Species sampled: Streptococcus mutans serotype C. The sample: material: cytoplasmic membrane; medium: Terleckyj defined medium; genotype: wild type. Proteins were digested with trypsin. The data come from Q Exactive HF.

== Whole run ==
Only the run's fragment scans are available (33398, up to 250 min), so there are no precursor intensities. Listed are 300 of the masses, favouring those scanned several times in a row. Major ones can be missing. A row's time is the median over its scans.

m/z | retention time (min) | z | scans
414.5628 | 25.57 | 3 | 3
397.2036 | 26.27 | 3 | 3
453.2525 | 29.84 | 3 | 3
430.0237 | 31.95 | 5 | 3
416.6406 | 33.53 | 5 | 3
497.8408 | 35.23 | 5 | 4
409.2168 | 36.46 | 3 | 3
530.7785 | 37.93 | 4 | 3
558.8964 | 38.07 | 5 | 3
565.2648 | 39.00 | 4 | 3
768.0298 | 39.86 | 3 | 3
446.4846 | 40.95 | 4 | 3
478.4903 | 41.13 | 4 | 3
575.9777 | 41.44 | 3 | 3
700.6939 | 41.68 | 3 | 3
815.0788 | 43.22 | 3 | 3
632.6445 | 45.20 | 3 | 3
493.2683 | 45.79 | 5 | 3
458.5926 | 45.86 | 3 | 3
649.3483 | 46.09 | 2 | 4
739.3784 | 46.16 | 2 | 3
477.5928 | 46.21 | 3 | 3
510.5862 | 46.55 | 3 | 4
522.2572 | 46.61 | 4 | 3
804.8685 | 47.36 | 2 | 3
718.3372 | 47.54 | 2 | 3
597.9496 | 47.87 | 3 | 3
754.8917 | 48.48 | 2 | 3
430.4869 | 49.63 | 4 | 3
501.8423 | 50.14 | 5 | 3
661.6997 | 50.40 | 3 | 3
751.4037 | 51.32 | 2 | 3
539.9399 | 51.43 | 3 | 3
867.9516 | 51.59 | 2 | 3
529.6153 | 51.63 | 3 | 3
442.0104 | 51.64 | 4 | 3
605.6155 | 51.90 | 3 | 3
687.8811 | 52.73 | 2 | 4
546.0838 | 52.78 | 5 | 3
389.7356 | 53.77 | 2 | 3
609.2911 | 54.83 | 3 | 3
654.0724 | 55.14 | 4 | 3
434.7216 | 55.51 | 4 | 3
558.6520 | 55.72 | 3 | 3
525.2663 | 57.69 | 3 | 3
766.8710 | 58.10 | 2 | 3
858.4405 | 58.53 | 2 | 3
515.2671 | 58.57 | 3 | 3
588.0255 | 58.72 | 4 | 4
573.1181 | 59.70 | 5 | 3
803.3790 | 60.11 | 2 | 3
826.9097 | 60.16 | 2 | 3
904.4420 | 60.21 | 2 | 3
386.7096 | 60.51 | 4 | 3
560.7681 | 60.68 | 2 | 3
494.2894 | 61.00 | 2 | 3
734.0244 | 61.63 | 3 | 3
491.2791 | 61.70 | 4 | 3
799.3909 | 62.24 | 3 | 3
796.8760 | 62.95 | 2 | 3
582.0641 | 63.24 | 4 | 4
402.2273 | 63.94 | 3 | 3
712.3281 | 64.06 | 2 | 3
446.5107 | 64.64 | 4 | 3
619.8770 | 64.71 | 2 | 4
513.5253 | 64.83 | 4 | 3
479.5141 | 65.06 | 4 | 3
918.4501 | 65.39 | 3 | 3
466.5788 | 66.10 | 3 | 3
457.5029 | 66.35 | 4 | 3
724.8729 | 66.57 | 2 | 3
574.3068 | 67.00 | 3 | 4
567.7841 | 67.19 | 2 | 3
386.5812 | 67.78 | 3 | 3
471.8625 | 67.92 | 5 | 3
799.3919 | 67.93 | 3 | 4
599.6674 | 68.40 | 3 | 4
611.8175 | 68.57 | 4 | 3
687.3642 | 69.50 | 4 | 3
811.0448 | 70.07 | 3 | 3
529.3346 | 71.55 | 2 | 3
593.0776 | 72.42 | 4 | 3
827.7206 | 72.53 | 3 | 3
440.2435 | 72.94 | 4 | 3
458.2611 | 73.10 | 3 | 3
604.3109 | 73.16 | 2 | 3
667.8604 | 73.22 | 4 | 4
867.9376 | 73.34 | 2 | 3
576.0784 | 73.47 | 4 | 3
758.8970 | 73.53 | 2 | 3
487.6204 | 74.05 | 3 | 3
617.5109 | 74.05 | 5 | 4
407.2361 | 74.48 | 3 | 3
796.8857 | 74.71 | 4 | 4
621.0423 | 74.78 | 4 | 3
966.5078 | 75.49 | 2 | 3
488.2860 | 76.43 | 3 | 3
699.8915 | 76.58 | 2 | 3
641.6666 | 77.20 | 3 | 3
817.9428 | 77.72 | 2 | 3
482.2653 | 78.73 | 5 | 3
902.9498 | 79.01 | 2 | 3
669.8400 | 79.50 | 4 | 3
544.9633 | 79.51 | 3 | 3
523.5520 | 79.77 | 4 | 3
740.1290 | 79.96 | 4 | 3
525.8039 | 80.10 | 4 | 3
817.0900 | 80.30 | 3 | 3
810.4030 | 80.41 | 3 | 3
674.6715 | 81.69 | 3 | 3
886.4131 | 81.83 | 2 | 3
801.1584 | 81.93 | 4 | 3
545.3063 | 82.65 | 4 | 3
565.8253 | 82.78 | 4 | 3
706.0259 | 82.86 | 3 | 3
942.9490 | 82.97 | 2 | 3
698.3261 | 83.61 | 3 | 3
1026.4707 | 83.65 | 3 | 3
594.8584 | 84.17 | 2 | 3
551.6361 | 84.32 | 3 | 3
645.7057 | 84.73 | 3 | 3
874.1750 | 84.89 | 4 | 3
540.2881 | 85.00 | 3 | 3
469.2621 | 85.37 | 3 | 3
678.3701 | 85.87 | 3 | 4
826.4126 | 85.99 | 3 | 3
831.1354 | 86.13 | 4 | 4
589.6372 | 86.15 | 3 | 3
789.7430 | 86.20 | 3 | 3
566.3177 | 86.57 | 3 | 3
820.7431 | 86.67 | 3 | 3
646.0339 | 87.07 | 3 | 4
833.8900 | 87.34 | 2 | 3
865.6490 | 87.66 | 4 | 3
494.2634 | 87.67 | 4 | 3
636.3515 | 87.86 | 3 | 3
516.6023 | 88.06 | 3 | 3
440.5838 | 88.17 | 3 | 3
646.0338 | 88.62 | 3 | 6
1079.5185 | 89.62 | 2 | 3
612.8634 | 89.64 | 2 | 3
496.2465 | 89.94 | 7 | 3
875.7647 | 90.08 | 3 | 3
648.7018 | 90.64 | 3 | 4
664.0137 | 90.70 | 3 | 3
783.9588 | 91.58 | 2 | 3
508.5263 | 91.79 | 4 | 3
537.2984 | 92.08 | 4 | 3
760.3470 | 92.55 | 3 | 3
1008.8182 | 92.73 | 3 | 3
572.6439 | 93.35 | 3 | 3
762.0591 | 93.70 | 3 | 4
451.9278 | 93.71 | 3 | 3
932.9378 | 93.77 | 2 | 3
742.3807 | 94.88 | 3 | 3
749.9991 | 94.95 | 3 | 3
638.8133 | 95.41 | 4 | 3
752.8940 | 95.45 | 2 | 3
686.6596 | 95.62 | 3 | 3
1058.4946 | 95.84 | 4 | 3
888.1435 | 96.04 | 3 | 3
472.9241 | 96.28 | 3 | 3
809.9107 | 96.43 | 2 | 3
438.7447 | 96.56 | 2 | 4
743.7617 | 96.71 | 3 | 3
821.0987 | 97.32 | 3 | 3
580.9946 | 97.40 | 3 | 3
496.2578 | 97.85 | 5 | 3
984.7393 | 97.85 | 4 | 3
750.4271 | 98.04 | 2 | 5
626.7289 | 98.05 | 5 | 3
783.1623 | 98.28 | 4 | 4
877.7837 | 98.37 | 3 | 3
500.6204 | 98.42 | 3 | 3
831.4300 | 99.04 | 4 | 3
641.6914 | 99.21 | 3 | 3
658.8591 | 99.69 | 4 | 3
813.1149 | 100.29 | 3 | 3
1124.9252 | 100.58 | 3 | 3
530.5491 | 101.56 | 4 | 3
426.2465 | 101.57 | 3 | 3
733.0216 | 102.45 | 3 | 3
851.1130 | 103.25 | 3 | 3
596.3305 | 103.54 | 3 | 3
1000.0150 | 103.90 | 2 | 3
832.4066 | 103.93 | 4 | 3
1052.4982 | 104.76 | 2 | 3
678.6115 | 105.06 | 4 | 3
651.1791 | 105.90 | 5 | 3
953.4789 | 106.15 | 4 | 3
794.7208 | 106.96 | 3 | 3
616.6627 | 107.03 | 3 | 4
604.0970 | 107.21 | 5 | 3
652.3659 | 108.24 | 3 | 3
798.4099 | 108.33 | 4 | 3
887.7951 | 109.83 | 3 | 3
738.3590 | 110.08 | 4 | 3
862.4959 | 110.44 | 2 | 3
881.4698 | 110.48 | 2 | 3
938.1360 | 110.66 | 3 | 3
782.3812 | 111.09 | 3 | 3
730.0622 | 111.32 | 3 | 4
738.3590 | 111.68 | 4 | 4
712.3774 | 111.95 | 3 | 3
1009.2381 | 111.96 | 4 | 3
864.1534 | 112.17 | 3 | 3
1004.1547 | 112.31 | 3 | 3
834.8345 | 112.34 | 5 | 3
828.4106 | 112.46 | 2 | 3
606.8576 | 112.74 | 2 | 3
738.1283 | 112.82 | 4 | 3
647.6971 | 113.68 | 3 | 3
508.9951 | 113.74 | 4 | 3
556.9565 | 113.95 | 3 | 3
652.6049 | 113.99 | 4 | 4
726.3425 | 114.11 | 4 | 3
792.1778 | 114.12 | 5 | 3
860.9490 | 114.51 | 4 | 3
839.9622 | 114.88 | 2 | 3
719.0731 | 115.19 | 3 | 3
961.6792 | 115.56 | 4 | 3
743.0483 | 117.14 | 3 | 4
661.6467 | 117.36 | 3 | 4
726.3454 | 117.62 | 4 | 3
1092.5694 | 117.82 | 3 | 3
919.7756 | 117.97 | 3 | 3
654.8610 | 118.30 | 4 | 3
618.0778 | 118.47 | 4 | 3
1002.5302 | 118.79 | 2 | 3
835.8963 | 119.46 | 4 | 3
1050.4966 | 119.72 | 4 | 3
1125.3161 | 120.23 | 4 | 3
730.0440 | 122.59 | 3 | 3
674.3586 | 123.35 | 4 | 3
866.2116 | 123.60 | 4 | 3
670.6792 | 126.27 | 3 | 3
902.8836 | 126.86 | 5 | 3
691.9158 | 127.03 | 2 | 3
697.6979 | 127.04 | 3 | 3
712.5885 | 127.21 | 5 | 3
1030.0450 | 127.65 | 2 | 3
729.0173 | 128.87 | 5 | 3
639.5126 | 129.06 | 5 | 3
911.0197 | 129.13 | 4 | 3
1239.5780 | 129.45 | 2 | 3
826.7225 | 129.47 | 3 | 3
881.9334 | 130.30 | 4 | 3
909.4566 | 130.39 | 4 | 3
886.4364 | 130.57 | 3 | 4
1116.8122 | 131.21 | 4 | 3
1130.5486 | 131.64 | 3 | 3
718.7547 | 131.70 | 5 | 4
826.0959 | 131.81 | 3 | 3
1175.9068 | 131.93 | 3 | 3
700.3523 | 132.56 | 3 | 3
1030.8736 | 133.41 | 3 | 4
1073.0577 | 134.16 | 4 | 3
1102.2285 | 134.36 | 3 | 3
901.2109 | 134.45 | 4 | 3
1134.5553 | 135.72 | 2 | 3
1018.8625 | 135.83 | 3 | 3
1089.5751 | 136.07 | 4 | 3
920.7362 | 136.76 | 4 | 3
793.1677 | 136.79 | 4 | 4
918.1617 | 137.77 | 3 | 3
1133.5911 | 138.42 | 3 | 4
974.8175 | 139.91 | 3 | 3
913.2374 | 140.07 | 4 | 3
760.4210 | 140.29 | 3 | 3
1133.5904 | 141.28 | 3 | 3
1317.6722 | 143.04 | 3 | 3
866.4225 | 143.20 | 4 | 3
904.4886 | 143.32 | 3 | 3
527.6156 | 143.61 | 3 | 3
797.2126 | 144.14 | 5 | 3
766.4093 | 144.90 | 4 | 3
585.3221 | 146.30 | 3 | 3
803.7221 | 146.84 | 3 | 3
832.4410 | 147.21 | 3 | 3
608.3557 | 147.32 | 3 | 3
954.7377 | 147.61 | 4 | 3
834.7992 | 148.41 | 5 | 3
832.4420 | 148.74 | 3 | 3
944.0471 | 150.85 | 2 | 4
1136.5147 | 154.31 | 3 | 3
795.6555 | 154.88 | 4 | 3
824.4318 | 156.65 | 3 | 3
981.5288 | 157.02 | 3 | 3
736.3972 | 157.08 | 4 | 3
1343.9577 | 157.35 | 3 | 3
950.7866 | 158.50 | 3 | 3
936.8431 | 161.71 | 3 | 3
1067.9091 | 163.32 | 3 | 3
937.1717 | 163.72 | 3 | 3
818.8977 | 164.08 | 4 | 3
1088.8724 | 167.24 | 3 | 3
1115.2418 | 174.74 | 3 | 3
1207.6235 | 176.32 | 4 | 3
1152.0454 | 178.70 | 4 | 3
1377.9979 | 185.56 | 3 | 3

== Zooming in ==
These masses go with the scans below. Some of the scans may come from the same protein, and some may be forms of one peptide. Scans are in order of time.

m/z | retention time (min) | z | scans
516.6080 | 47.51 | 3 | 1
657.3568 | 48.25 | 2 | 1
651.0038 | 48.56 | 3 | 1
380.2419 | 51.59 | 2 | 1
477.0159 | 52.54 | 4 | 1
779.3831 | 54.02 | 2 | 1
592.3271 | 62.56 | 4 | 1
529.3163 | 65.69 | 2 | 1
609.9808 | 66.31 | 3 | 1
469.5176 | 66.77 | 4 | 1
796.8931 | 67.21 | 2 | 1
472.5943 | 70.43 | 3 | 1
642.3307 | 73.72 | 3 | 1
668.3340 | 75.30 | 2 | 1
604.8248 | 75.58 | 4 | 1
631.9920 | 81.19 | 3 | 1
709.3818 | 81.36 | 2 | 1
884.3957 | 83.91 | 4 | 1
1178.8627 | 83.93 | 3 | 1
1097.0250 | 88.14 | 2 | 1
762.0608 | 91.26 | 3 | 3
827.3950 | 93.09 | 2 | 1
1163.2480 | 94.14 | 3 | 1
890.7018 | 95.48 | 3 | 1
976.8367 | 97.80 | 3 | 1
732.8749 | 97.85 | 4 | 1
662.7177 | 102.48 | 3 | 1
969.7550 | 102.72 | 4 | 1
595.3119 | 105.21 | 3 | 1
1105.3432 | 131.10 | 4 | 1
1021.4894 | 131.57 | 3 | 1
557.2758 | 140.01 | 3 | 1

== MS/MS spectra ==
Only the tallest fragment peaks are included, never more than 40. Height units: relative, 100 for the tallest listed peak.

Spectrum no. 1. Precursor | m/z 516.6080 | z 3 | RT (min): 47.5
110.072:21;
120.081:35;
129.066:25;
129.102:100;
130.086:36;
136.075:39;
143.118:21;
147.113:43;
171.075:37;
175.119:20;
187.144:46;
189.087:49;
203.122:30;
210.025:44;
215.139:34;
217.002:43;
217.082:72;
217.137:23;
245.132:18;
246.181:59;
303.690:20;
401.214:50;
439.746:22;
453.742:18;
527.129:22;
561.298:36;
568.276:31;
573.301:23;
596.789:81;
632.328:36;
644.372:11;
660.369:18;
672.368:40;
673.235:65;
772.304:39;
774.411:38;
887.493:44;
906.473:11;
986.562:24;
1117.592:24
Top candidate: TDTIMVLNVGNKDK
How sure: high, 99%
Source protein: Regulatory protein MsrR (IGS65_004160, A0AAX1K4H7)
Interpreted peaks:
- y(1)-H2O, 129.102
- y(1)-NH3, 130.086
- y(1), 147.113
- a(2), 189.087
- b(2), 217.082
- y(5), 561.298
- y(6), 660.369
- b(7), 774.411
- y(8), 887.493
- y(9), 986.562
- y(10), 1117.592

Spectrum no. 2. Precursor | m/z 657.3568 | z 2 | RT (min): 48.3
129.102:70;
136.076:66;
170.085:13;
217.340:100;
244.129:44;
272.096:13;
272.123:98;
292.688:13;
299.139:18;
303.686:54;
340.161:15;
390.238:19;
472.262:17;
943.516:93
Top candidate: DGVVPNQTISVGK
How sure: fairly high, 90%
Source protein: Regulatory protein MsrR (IGS65_004160, A0AAX1K4H7)
Interpreted peaks:
- y(1)-H2O, 129.102
- a(3), 244.129
- b(3), 272.123
- PNQ internal, 340.161
- y(4), 390.238
- y(9)++, 472.262
- y(9), 943.516

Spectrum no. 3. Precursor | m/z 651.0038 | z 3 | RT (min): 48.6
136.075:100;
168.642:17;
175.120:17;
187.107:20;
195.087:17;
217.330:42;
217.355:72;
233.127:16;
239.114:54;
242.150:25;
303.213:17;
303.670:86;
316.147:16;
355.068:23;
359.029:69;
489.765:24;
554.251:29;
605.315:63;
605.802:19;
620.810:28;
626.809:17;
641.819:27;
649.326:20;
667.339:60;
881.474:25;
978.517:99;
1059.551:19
Top candidate: THSEVLFSAPYLKENSK via the M+1 peak
How sure: fairly high, 90%
Source protein: Tellurite resistance protein (SMU_1645, Q8DSW3)
Interpreted peaks:
- imm(Y), 136.075
- b(2), 239.114
- SEV internal, 316.147
- y(8)++, 489.765
- b(5), 554.251
- y(5), 605.315
- b(6)-H2O, 649.326
- b(6), 667.339
- y(7), 881.474
- y(8), 978.517

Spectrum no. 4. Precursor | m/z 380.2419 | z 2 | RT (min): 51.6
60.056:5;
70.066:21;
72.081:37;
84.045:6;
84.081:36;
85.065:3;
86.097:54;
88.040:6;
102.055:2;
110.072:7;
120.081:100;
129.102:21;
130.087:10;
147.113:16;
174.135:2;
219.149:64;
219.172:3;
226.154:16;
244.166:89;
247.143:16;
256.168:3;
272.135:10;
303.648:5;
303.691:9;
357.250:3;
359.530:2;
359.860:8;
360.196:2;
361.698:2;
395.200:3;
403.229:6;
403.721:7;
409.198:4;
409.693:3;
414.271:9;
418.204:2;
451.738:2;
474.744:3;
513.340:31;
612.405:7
Top candidate: FVVGLPK
How sure: high, 99%
Source protein: Putative pre-16S rRNA nuclease (SMU_2078c, Q8DRX8)
Interpreted peaks:
- imm(P), 70.066
- imm(V), 72.081
- imm(K-NH3), 84.081
- imm(L/I), 86.097
- imm(F), 120.081
- y(1)-H2O, 129.102
- y(1)-NH3, 130.087
- y(1), 147.113
- a(2), 219.149
- y(2)-H2O, 226.154
- y(2), 244.166
- b(2), 247.143
- y(3), 357.250
- b(4), 403.229
- y(4), 414.271
- y(5), 513.340
- y(6), 612.405

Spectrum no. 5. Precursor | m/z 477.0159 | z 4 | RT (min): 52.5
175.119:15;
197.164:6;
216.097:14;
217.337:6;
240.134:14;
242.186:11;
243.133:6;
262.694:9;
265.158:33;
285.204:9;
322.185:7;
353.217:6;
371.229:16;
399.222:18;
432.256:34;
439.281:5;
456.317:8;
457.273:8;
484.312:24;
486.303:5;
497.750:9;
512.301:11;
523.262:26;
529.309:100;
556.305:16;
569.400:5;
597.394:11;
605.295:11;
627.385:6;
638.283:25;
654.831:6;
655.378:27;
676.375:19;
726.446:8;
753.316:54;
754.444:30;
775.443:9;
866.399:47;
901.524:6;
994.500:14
Top candidate: TFLENSVGEGNILLTAVK
How sure: low, 50%
Source protein: site-specific DNA-methyltransferase (adenine-specific) (IGS65_007885, A0AAX1K2D3), if the peptide is right
Interpreted peaks:
- y(10)++, 529.309
- b(5), 605.295
Looks chimeric with: KLGQEVVFPGVTR/3 at m/z 477.28, with y(1) 175.119, b(2) 242.186, y(4) 432.256, b(5) 556.305, b(6) 655.378, y(6) 676.375, b(7) 754.444, y(7) 775.443

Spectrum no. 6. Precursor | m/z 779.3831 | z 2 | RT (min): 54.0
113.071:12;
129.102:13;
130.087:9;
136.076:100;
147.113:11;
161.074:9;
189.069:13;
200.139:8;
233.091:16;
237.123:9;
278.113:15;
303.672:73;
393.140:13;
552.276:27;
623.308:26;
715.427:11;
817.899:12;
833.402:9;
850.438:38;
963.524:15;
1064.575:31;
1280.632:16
Top candidate: YNDTTLNLANQYK
How sure: high, 99%
Source protein: Polysaccharide deacetylase family protein (IGS65_003395, A0AAX1K4G2)
Interpreted peaks:
- y(1)-H2O, 129.102
- y(1)-NH3, 130.087
- imm(Y), 136.076
- y(1), 147.113
- b(2), 278.113
- b(3), 393.140
- y(4), 552.276
- y(5), 623.308
- y(7), 850.438
- y(8), 963.524
- y(9), 1064.575
- y(11), 1280.632

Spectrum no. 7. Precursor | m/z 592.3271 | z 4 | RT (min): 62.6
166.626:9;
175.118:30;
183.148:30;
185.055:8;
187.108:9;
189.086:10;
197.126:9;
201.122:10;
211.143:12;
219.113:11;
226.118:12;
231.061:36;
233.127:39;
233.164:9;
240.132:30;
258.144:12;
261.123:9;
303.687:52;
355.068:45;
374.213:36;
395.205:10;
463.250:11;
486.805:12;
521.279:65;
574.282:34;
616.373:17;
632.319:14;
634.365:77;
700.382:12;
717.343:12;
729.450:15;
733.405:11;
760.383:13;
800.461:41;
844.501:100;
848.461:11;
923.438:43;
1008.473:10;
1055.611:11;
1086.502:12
Top candidate: EAYKKNEAAFLEKPILFAGAR
How sure: fairly high, 90%
Source protein: HAD-IA family hydrolase (IGS65_001930, A0AAX1K3B5)
Interpreted peaks:
- y(1), 175.118
- y(4), 374.213
- y(9)++, 486.805
- y(5), 521.279
- y(6), 634.365
- y(8), 844.501

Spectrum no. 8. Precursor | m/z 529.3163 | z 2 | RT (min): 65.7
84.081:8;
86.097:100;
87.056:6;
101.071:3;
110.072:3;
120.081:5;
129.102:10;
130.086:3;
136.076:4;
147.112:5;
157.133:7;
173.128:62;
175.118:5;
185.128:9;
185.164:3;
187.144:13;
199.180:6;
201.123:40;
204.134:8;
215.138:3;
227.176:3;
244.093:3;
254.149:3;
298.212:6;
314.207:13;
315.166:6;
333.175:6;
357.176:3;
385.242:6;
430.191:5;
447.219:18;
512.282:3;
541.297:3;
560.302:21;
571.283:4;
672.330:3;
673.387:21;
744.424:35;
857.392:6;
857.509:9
Top candidate: SLIAIINEGK
How sure: high, 99%
Source protein: HAD-IA family hydrolase (IGS65_001930, A0AAX1K3B5)
Interpreted peaks:
- imm(K-NH3), 84.081
- imm(L/I), 86.097
- imm(N), 87.056
- y(1)-H2O, 129.102
- y(1)-NH3, 130.086
- y(1), 147.112
- IA-CO internal, 157.133
- a(2), 173.128
- IA internal, 185.128
- LI-CO internal, 199.180
- b(2), 201.123
- y(2), 204.134
- LI internal, 227.176
- NE internal, 244.093
- LIA internal, 298.212
- b(3), 314.207
- y(3)-H2O, 315.166
- y(3), 333.175
- INE internal, 357.176
- b(4), 385.242
- y(4)-NH3, 430.191
- y(4), 447.219
- y(5), 560.302
- y(6), 673.387
- y(7), 744.424
- y(8), 857.509

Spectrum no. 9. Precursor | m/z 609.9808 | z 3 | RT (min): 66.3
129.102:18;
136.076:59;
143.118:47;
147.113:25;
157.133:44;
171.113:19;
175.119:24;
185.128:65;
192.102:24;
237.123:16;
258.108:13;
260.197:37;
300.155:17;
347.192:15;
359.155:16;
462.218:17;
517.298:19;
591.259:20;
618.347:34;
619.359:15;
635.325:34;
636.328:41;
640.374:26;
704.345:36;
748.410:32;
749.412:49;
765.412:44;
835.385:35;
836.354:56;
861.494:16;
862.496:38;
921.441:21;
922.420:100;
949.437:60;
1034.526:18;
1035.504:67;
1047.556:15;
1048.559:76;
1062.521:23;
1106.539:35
Top candidate: unassigned

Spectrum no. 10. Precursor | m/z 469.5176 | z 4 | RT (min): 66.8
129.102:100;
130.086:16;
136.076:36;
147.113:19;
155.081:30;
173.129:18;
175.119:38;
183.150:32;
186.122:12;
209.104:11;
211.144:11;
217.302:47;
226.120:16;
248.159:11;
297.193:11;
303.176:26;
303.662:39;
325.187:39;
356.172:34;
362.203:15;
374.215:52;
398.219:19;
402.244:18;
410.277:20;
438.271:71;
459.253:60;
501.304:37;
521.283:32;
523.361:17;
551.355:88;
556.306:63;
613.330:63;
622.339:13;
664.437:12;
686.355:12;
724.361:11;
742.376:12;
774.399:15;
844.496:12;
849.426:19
Relative to scan 7, this peptide measures about 491.24 Da lighter. The peaks in common include that scan's y(1), y(4), y(5) and y(8).
Top candidate: KNEAAFLEKPILFAGAR
How sure: fairly high, 90%
Source protein: HAD-IA family hydrolase (IGS65_001930, A0AAX1K3B5)
Interpreted peaks:
- y(1), 175.119
- b(2)-NH3, 226.120
- y(3), 303.176
- y(4), 374.215
- y(5), 521.283
- y(8), 844.496
Looks chimeric with: IPAGVLLEGPPGTGK/3 at m/z 469.27, with y(1) 147.113, b(2) 211.144, y(4) 362.203, b(5) 438.271, y(5) 459.253, b(6) 551.355, y(6) 556.306, y(7) 613.330, b(7) 664.437, y(8) 742.376

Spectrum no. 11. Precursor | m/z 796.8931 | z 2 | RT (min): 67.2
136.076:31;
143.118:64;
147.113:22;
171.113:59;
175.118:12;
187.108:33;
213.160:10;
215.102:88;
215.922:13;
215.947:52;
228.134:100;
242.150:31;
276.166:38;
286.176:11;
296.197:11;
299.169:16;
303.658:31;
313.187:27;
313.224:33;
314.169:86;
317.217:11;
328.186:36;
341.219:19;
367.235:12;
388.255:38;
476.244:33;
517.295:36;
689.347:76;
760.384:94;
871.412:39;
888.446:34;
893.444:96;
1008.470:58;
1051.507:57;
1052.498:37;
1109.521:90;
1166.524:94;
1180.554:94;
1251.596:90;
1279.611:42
Top candidate: VDVLDYQAGDEAGIK
How sure: high, 99%
Source protein: Peptide chain release factor 2 (prfB, A0AAX1K595)
Interpreted peaks:
- imm(Y), 136.076
- GI-CO internal, 143.118
- y(1), 147.113
- GI internal, 171.113
- a(2), 187.108
- VL internal, 213.160
- b(2), 215.102
- AGI internal, 242.150
- a(3), 286.176
- b(3), 314.169
- y(3), 317.217
- DVL internal, 328.186
- y(4), 388.255
- y(5), 517.295
- y(7), 689.347
- y(8), 760.384
- y(9)-NH3, 871.412
- y(9), 888.446
- y(10), 1051.507
- y(11), 1166.524
- y(12), 1279.611

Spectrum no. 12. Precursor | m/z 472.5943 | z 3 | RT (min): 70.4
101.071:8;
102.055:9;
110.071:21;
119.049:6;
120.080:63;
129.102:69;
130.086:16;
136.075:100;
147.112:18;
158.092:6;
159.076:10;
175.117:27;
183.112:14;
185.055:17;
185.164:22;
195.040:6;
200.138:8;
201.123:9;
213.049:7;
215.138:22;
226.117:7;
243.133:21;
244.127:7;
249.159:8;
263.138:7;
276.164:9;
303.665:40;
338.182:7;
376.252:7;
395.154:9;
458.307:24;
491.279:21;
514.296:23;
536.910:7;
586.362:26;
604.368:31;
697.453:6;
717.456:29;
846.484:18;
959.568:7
Top candidate: DNQVLEILDKTK
How sure: high, 99%
Source protein: HAD-IA family hydrolase (IGS65_001930, A0AAX1K3B5)
Interpreted peaks:
- imm(Q), 101.071
- imm(E), 102.055
- y(1)-H2O, 129.102
- y(1)-NH3, 130.086
- y(1), 147.112
- b(2)-NH3, 213.049
- y(3), 376.252
- y(4), 491.279
- y(5)-H2O, 586.362
- y(5), 604.368
- y(6), 717.456
- y(7), 846.484
- y(8), 959.568

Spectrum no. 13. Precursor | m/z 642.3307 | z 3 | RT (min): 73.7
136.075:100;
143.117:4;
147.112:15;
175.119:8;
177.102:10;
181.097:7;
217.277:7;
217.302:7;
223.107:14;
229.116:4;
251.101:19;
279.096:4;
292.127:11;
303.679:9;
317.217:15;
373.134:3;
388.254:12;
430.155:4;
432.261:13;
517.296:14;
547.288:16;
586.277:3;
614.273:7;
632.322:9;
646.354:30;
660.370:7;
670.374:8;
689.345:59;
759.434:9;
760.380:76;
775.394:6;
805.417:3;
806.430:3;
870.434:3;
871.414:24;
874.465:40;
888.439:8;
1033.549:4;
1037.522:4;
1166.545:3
Relative to scan 11, this peptide measures about 332.20 Da heavier. Shared peaks include scan 11's y(1), y(3), y(4), y(5), y(7), y(8) and y(9). Shifted by that mass: that scan's b(2) to 547.288 (b(5) here), b(3) to 646.354 (b(6) here).
Top candidate: GFKVDVLDYQAGDEAGIK
How sure: fairly high, 90%
Source protein: Peptide chain release factor 2 (prfB, A0AAX1K595)
Interpreted peaks:
- imm(Y), 136.075
- y(1), 147.112
- a(2), 177.102
- LD internal, 229.116
- DY-CO internal, 251.101
- DY internal, 279.096
- YQ internal, 292.127
- y(3), 317.217
- AGDE internal, 373.134
- y(4), 388.254
- b(4), 432.261
- y(5), 517.296
- b(5), 547.288
- y(6), 632.322
- b(6), 646.354
- y(7), 689.345
- b(7), 759.434
- y(8), 760.380
- y(9)-H2O, 870.434
- y(9)-NH3, 871.414
- b(8), 874.465
- y(9), 888.439
- b(9), 1037.522

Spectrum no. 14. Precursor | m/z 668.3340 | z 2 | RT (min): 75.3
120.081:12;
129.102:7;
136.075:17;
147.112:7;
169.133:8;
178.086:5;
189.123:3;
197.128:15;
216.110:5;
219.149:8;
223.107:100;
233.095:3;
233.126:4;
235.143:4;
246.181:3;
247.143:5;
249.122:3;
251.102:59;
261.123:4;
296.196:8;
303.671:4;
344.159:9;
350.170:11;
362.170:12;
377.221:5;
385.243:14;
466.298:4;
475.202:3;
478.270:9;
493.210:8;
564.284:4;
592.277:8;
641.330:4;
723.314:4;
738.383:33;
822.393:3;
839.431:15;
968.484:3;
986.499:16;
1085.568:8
Top candidate: SYVFTPYTMVK
How sure: high, 99%
Source protein: Peptide chain release factor 2 (prfB, A0AAX1K595)
Interpreted peaks:
- imm(F), 120.081
- y(1)-H2O, 129.102
- imm(Y), 136.075
- y(1), 147.112
- VF-CO internal, 219.149
- a(2), 223.107
- TM internal, 233.095
- PY-CO internal, 233.126
- y(2), 246.181
- VF internal, 247.143
- FT internal, 249.122
- b(2), 251.102
- PY internal, 261.123
- TPY-H2O internal, 344.159
- b(3), 350.170
- TPY internal, 362.170
- y(3), 377.221
- y(4), 478.270
- PYTM internal, 493.210
- PYTMV internal, 592.277
- y(5), 641.330
- y(6), 738.383
- y(7), 839.431
- y(8)-H2O, 968.484
- y(8), 986.499
- y(9), 1085.568

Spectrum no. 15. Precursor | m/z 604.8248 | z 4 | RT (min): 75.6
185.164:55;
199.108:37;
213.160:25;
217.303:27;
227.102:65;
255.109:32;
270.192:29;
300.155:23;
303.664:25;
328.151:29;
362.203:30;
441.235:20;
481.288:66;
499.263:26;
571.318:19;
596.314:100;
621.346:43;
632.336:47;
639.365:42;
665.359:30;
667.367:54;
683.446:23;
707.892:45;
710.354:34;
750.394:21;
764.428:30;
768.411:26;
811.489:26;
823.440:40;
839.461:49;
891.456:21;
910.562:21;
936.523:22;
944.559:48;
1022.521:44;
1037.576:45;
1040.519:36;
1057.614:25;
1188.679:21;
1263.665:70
Top candidate: RLPNWTANSIPETLLNPHNTK
How sure: high, 99%
Source protein: Tellurite resistance protein (SMU_1645, Q8DSW3)
Interpreted peaks:
- PE-CO internal, 199.108
- PE internal, 227.102
- b(2), 270.192
- PET internal, 328.151
- y(3), 362.203
- IPET internal, 441.235
- b(4), 481.288
- y(4), 499.263
- y(5), 596.314
- y(11)++, 632.336
- b(5), 667.367
- y(6), 710.354
- b(6)-H2O, 750.394
- b(6), 768.411
- y(7), 823.440
- b(7), 839.461
- y(8), 936.523
- b(9)-H2O, 1022.521
- y(9), 1037.576
- b(9), 1040.519
- y(11), 1263.665

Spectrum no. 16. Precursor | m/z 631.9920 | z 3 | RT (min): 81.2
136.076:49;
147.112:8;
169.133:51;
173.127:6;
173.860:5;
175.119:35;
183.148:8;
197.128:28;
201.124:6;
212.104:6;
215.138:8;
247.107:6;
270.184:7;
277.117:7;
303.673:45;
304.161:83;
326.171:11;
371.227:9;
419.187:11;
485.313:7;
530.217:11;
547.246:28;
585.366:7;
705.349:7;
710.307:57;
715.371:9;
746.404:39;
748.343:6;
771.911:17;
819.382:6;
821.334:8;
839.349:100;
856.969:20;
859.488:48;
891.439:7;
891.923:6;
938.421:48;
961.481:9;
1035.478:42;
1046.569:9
Top candidate: IKELFDLPVEYQDER
How sure: high, 99%
Source protein: Putative pre-16S rRNA nuclease (SMU_2078c, Q8DRX8)
Interpreted peaks:
- imm(Y), 136.076
- PV-CO internal, 169.133
- y(1), 175.119
- PV internal, 197.128
- y(2), 304.161
- DLP internal, 326.171
- b(3), 371.227
- y(3), 419.187
- y(4)-NH3, 530.217
- y(4), 547.246
- y(5), 710.307
- b(6), 746.404
- y(6)-H2O, 821.334
- y(6), 839.349
- b(7), 859.488
- y(7), 938.421
- y(8), 1035.478

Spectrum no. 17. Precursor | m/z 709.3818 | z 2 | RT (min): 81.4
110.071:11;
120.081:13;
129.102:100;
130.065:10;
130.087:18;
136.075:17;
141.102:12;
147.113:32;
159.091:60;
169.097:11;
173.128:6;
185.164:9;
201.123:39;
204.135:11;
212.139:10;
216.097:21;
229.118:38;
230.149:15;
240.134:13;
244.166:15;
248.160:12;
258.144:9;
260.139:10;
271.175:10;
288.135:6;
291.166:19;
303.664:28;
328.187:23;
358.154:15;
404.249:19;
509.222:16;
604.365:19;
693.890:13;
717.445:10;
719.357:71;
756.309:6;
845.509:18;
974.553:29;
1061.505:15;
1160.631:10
Top candidate: VGTWEQLTVLSGK
How sure: fairly high, 90%
Source protein: Tellurite resistance protein (SMU_1645, Q8DSW3)
Interpreted peaks:
- a(2), 129.102
- y(1)-NH3, 130.087
- y(1), 147.113
- imm(W), 159.091
- TV-CO internal, 173.128
- TV internal, 201.123
- y(2), 204.135
- a(3), 230.149
- b(3)-H2O, 240.134
- b(3), 258.144
- TW-CO internal, 260.139
- TW internal, 288.135
- y(3), 291.166
- y(4), 404.249
- y(6), 604.365
- y(7), 717.445
- y(8), 845.509
- y(9), 974.553
- y(10), 1160.631

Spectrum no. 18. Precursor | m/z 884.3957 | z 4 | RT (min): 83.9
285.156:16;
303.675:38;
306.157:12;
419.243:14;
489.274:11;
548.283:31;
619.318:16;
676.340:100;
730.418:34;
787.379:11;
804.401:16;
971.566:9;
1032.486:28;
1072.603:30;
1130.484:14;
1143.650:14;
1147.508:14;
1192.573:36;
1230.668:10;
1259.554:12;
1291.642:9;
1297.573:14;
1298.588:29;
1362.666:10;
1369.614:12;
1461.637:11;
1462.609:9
Top candidate: GVSADNYSYDNKLNSAFNIGEQDNNQGAELMR
How sure: fairly high, 90%
Source protein: Regulatory protein MsrR (IGS65_004160, A0AAX1K4H7)
Interpreted peaks:
- NIG internal, 285.156
- y(2), 306.157
- y(3), 419.243
- y(4), 548.283
- y(5), 619.318
- y(6), 676.340
- y(7)-NH3, 787.379
- y(7), 804.401
- y(9), 1032.486
- y(10)-NH3, 1130.484
- y(10), 1147.508
- y(13), 1461.637

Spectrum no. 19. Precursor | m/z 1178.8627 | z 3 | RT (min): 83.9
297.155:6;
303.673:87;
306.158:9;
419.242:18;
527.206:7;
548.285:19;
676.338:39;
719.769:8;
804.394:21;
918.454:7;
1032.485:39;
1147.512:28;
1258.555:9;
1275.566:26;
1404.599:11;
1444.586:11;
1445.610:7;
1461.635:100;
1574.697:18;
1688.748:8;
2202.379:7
The same neutral mass as scan 18, at another charge and at about the same time. Shared peaks include scan 18's y(2), y(3), y(4), y(6), y(7), y(9), y(10) and y(13).
Top candidate: GVSADNYSYDNKLNSAFNIGEQDNNQGAELMR
How sure: fairly high, 90%
Source protein: Regulatory protein MsrR (IGS65_004160, A0AAX1K4H7)
Interpreted peaks:
- b(4)-H2O, 297.155
- y(2), 306.158
- y(3), 419.242
- b(6)-NH3, 527.206
- y(4), 548.285
- y(6), 676.338
- y(7), 804.394
- y(8), 918.454
- y(9), 1032.485
- y(10), 1147.512
- y(11)-NH3, 1258.555
- y(11), 1275.566
- y(12), 1404.599
- y(13)-NH3, 1444.586
- y(13), 1461.635
- y(14), 1574.697
- y(15), 1688.748

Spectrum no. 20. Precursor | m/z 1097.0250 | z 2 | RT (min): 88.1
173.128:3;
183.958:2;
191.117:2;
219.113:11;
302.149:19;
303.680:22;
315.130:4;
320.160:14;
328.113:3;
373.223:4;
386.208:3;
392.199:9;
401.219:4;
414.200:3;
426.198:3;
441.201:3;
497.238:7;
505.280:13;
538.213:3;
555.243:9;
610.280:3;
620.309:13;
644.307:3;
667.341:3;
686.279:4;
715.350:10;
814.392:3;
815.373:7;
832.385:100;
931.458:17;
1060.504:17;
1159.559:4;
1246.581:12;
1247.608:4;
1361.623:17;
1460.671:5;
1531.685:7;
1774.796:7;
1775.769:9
Top candidate: FATVGGEAVDSVEVPDDLNMK
How sure: high, 99%
Source protein: Regulatory protein MsrR (IGS65_004160, A0AAX1K4H7)
Interpreted peaks:
- a(2), 191.117
- b(2), 219.113
- b(3)-H2O, 302.149
- GGEA internal, 315.130
- b(3), 320.160
- PDD internal, 328.113
- y(3), 392.199
- b(4)-H2O, 401.219
- EVPD internal, 441.201
- y(4), 505.280
- PDDLN internal, 555.243
- y(5), 620.309
- b(7)-H2O, 644.307
- PDDLNM internal, 686.279
- b(8)-H2O, 715.350
- y(7)-H2O, 814.392
- y(7)-NH3, 815.373
- y(7), 832.385
- y(8), 931.458
- y(9), 1060.504
- y(10), 1159.559
- y(11), 1246.581
- y(12), 1361.623
- y(13), 1460.671
- y(17), 1774.796

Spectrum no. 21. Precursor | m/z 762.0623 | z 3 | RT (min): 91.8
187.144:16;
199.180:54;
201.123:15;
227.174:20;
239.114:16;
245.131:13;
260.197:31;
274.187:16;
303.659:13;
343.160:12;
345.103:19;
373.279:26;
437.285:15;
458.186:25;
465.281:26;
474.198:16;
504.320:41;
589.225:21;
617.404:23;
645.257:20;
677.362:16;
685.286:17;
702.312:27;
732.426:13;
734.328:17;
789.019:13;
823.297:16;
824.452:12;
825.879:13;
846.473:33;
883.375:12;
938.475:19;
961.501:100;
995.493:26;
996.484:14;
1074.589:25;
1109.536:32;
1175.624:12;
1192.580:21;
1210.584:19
Top candidate: unknown

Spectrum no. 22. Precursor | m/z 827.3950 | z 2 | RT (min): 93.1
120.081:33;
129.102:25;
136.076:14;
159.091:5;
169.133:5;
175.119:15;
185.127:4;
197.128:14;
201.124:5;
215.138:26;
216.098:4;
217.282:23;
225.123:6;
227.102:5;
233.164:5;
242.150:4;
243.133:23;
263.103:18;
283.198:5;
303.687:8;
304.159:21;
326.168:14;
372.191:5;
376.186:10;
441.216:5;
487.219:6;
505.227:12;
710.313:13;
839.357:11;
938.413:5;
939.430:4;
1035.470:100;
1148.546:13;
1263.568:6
Top candidate: ELFDLPVEYQDER via the M+1 peak
How sure: high, 99%
Source protein: Putative pre-16S rRNA nuclease (SMU_2078c, Q8DRX8)
Interpreted peaks:
- imm(F), 120.081
- imm(Y), 136.076
- PV-CO internal, 169.133
- y(1), 175.119
- PV internal, 197.128
- a(2), 215.138
- b(2)-H2O, 225.123
- b(2), 243.133
- FD internal, 263.103
- y(2), 304.159
- DLP internal, 326.168
- b(3)-H2O, 372.191
- LFD internal, 376.186
- b(4)-H2O, 487.219
- b(4), 505.227
- y(5), 710.313
- y(6), 839.357
- y(7), 938.413
- y(8), 1035.470
- y(9), 1148.546
- y(10), 1263.568

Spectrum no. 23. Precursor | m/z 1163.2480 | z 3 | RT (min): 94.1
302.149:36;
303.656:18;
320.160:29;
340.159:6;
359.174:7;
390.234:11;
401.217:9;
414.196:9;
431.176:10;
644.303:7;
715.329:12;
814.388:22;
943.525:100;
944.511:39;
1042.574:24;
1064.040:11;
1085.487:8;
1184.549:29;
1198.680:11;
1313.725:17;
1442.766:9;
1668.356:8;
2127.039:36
Top candidate: FATVGGEAVDSVEVPDDLNMKDGVVPNQTISVGK
How sure: low, 60%
Source protein: Regulatory protein MsrR (IGS65_004160, A0AAX1K4H7), if the peptide is right
Interpreted peaks:
- b(3)-H2O, 302.149
- b(3), 320.160
- PNQ internal, 340.159
- LNM internal, 359.174
- y(4), 390.234
- b(4)-H2O, 401.217
- DSVE internal, 431.176
- b(7)-H2O, 644.303
- b(8)-H2O, 715.329
- y(9), 943.525
- y(10), 1042.574
- y(20)++, 1064.040
- y(12), 1198.680
- y(13), 1313.725
- y(20), 2127.039

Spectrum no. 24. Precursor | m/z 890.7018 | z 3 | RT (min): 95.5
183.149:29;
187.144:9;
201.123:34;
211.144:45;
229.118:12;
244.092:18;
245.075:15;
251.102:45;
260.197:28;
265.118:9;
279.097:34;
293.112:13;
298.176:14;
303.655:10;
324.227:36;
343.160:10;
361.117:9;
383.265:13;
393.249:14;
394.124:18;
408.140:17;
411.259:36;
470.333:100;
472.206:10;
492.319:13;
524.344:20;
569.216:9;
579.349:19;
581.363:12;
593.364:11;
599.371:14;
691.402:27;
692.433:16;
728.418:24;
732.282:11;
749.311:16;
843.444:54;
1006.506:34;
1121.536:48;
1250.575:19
Top candidate: DLNENYDDYDYEDYDEEPIIK
How sure: high, 99%
Source protein: Cell wall synthase accessory phosphoprotein MacP (macP, A0AAX1K373)
Interpreted peaks:
- PI-CO internal, 183.149
- y(3)++, 187.144
- a(2), 201.123
- PI internal, 211.144
- b(2), 229.118
- NE internal, 244.092
- ED internal, 245.075
- YD-CO internal, 251.102
- y(2), 260.197
- YE-CO internal, 265.118
- YD internal, 279.097
- YE internal, 293.112
- PII internal, 324.227
- b(3), 343.160
- YDD internal, 394.124
- DYE internal, 408.140
- y(4), 470.333
- b(4), 472.206
- b(5)-NH3, 569.216
- y(5)-H2O, 581.363
- y(5), 599.371
- y(6), 728.418
- b(6)-NH3, 732.282
- b(6), 749.311
- y(7), 843.444
- y(8), 1006.506
- y(9), 1121.536
- y(10), 1250.575

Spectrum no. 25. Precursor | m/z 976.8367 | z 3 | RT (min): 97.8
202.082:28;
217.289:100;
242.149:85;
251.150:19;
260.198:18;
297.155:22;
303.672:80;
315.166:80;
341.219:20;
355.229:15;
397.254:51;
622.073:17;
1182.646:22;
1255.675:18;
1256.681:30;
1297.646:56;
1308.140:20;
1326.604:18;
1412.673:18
Top candidate: NSLYLTMLGHDVTSVDTNEQSLIHLK
How sure: low, 60%
Source protein: Tellurite resistance protein (SMU_1645, Q8DSW3), if the peptide is right
Interpreted peaks:
- b(2), 202.082
- y(2), 260.198
- b(3)-H2O, 297.155
- b(3), 315.166
- y(3), 397.254
- y(10), 1182.646

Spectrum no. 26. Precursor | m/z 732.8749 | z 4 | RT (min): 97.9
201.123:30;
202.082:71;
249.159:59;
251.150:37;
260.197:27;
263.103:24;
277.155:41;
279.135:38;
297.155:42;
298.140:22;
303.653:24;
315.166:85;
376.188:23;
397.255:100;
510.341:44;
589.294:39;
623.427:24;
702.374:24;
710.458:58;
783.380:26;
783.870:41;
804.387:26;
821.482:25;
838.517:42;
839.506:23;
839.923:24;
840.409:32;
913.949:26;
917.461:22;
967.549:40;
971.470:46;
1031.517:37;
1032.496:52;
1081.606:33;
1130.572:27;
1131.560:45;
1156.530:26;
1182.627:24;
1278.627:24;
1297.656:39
Top candidate: NSLYLTMLGHDVTSVDTNEQSLIHLK
How sure: high, 99%
Source protein: Tellurite resistance protein (SMU_1645, Q8DSW3)
Interpreted peaks:
- SL internal, 201.123
- b(2), 202.082
- LY-CO internal, 249.159
- IH internal, 251.150
- y(2), 260.197
- LY internal, 277.155
- b(3)-H2O, 297.155
- b(3)-NH3, 298.140
- b(3), 315.166
- y(3), 397.255
- y(4), 510.341
- y(5), 623.427
- y(6), 710.458
- y(7)-NH3, 821.482
- y(7), 838.517
- y(8), 967.549
- y(9), 1081.606
- b(10), 1130.572
- y(10), 1182.627
- y(11), 1297.656

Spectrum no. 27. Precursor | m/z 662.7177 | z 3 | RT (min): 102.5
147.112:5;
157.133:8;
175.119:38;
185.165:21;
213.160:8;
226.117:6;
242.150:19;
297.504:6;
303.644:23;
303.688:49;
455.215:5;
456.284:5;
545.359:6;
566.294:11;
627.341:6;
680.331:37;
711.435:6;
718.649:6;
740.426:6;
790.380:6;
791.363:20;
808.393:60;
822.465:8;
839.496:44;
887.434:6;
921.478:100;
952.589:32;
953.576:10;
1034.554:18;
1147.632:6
Top candidate: VIDKLAAQLILQNYLDR
How sure: high, 99%
Source protein: Putative pre-16S rRNA nuclease (SMU_2078c, Q8DRX8)
Interpreted peaks:
- y(1), 175.119
- a(2), 185.165
- b(2), 213.160
- QL internal, 242.150
- b(4), 456.284
- y(4), 566.294
- y(5), 680.331
- b(7), 711.435
- y(6)-H2O, 790.380
- y(6)-NH3, 791.363
- y(6), 808.393
- b(8)-NH3, 822.465
- b(8), 839.496
- y(7), 921.478
- b(9), 952.589
- y(8), 1034.554
- y(9), 1147.632

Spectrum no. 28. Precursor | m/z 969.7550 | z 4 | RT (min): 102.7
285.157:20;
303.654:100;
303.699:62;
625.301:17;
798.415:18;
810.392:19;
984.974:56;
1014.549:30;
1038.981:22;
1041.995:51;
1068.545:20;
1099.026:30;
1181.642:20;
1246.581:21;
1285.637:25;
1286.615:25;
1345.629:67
Top candidate: no peptide assigned

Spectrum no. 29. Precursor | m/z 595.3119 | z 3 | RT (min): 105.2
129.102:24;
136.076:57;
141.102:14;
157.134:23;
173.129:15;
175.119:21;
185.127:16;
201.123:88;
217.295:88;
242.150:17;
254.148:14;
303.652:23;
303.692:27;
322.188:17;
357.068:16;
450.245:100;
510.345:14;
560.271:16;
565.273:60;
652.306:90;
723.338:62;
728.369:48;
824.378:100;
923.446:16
Top candidate: IASLFTEVVTASN[Deamidated]GFAR
How sure: high, 99%
Source protein: HAD-IA family hydrolase (IGS65_001930, A0AAX1K3B5)
Interpreted peaks:
- a(2), 157.134
- SL-CO internal, 173.129
- y(1), 175.119
- b(2), 185.127
- SL internal, 201.123
- b(3)-H2O, 254.148
- y(4), 450.245
- y(5), 565.273
- y(6), 652.306
- y(7), 723.338
- y(8), 824.378
- y(9), 923.446

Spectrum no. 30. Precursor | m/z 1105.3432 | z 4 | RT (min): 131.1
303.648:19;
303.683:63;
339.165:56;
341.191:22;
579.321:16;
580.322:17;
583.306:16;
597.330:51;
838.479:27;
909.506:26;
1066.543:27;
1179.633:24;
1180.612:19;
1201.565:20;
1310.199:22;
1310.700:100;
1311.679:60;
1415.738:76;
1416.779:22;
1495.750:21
Top candidate: unassigned

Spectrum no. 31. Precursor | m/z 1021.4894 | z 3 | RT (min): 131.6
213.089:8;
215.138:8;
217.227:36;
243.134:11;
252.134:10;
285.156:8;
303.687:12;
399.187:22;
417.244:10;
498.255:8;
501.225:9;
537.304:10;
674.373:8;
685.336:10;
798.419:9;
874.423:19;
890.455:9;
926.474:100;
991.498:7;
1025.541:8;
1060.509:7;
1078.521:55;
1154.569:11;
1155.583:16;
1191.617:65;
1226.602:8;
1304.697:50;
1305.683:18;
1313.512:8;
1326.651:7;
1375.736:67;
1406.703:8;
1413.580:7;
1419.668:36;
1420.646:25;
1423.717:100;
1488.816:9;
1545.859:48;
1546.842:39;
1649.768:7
Top candidate: LEEEIALLENQMTEPDFWDDNIAAQK
How sure: fairly high, 90%
Source protein: Peptide chain release factor 2 (prfB, A0AAX1K595)
Interpreted peaks:
- a(2), 215.138
- b(2), 243.134
- y(4), 417.244
- b(4), 501.225
- b(6), 685.336
- b(7), 798.419
- y(8), 874.423
- y(9), 1060.509
- y(12), 1419.668
- y(14), 1649.768

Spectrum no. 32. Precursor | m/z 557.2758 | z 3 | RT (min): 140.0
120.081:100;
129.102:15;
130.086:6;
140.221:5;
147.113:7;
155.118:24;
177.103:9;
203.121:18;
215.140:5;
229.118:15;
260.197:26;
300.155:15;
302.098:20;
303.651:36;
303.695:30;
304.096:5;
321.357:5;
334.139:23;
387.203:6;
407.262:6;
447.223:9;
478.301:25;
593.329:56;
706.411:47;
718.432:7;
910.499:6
Top candidate: VMDGELDGFIDAFLK
How sure: high, 99%
Source protein: Peptide chain release factor 2 (prfB, A0AAX1K595)
Interpreted peaks:
- imm(F), 120.081
- y(1)-H2O, 129.102
- y(1)-NH3, 130.086
- y(1), 147.113
- a(2), 203.121
- LD internal, 229.118
- y(2), 260.197
- GEL internal, 300.155
- DGE internal, 302.098
- MDG internal, 304.096
- DAF internal, 334.139
- y(3), 407.262
- FIDA internal, 447.223
- y(4), 478.301
- y(5), 593.329
- y(6), 706.411
- y(8), 910.499

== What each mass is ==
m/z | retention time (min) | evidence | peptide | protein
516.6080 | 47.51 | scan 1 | TDTIMVLNVGNKDK | Regulatory protein MsrR (A0AAX1K4H7)
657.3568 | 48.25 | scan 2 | DGVVPNQTISVGK | Regulatory protein MsrR (A0AAX1K4H7)
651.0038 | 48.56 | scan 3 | THSEVLFSAPYLKENSK via the M+1 peak | Tellurite resistance protein (Q8DSW3)
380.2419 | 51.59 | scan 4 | FVVGLPK | SMU_2078c
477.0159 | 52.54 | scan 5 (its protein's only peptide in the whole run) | TFLENSVGEGNILLTAVK (only a guess) | site-specific DNA-methyltransferase (adenine-specific) (A0AAX1K2D3), if the peptide is right (rests on one peptide)
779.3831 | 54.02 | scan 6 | YNDTTLNLANQYK | Polysaccharide deacetylase family protein (A0AAX1K4G2)
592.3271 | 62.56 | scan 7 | EAYKKNEAAFLEKPILFAGAR | HAD-IA family hydrolase (A0AAX1K3B5)
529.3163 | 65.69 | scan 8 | SLIAIINEGK | HAD-IA family hydrolase (A0AAX1K3B5)
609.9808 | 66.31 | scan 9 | not assigned | -
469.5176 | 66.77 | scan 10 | KNEAAFLEKPILFAGAR | HAD-IA family hydrolase (A0AAX1K3B5)
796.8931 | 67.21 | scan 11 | VDVLDYQAGDEAGIK | prfB
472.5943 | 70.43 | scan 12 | DNQVLEILDKTK | HAD-IA family hydrolase (A0AAX1K3B5)
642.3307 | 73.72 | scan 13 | GFKVDVLDYQAGDEAGIK | prfB
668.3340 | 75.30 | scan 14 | SYVFTPYTMVK | prfB
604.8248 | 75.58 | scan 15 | RLPNWTANSIPETLLNPHNTK | Tellurite resistance protein (Q8DSW3)
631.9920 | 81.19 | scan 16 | IKELFDLPVEYQDER | SMU_2078c
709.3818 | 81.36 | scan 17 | VGTWEQLTVLSGK | Tellurite resistance protein (Q8DSW3)
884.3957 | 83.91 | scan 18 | GVSADNYSYDNKLNSAFNIGEQDNNQGAELMR | Regulatory protein MsrR (A0AAX1K4H7)
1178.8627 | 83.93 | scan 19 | GVSADNYSYDNKLNSAFNIGEQDNNQGAELMR | Regulatory protein MsrR (A0AAX1K4H7)
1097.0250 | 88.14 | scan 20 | FATVGGEAVDSVEVPDDLNMK | Regulatory protein MsrR (A0AAX1K4H7)
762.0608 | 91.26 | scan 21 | not assigned | -
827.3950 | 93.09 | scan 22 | ELFDLPVEYQDER via the M+1 peak | SMU_2078c
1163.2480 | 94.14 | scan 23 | FATVGGEAVDSVEVPDDLNMKDGVVPNQTISVGK (uncertain) | Regulatory protein MsrR (A0AAX1K4H7), if the peptide is right
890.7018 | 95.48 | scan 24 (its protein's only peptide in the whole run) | DLNENYDDYDYEDYDEEPIIK | macP (rests on one peptide)
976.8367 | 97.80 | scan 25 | NSLYLTMLGHDVTSVDTNEQSLIHLK (uncertain) | Tellurite resistance protein (Q8DSW3), if the peptide is right
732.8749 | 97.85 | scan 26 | NSLYLTMLGHDVTSVDTNEQSLIHLK | Tellurite resistance protein (Q8DSW3)
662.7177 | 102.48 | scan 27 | VIDKLAAQLILQNYLDR | SMU_2078c
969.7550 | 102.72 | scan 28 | not assigned | -
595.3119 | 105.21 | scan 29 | IASLFTEVVTASN[Deamidated]GFAR | HAD-IA family hydrolase (A0AAX1K3B5)
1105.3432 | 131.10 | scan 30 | not assigned | -
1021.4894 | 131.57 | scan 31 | LEEEIALLENQMTEPDFWDDNIAAQK | prfB
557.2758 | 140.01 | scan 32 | VMDGELDGFIDAFLK | prfB

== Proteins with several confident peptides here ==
- Scans 1, 2, 18, 19 and 20: 4 peptides of Regulatory protein MsrR (IGS65_004160, A0AAX1K4H7). These scans cover residues 206-219, 236-267 and 307-340 of its 462 residues. Scan 23 may belong here too.
- Scans 3, 15, 17 and 26: 4 peptides of Tellurite resistance protein (SMU_1645, Q8DSW3). These scans cover residues 15-48, 113-129 and 140-165 of its 293 residues. Scan 25 may belong here too.
- Scans 4, 16, 22 and 27: 4 peptides of Putative pre-16S rRNA nuclease (SMU_2078c, Q8DRX8). These scans cover residues 57-63, 83-97 and 121-137 of its 139 residues.
- Scans 7, 8, 10, 12 and 29: 5 peptides of HAD-IA family hydrolase (IGS65_001930, A0AAX1K3B5). These scans cover residues 68-88, 108-136 and 183-192 of its 194 residues.
- Scans 11, 13, 14, 31 and 32: 5 peptides of Peptide chain release factor 2 (prfB, A0AAX1K595). These scans cover residues 29-54, 157-174, 322-332 and 346-360 of its 364 residues.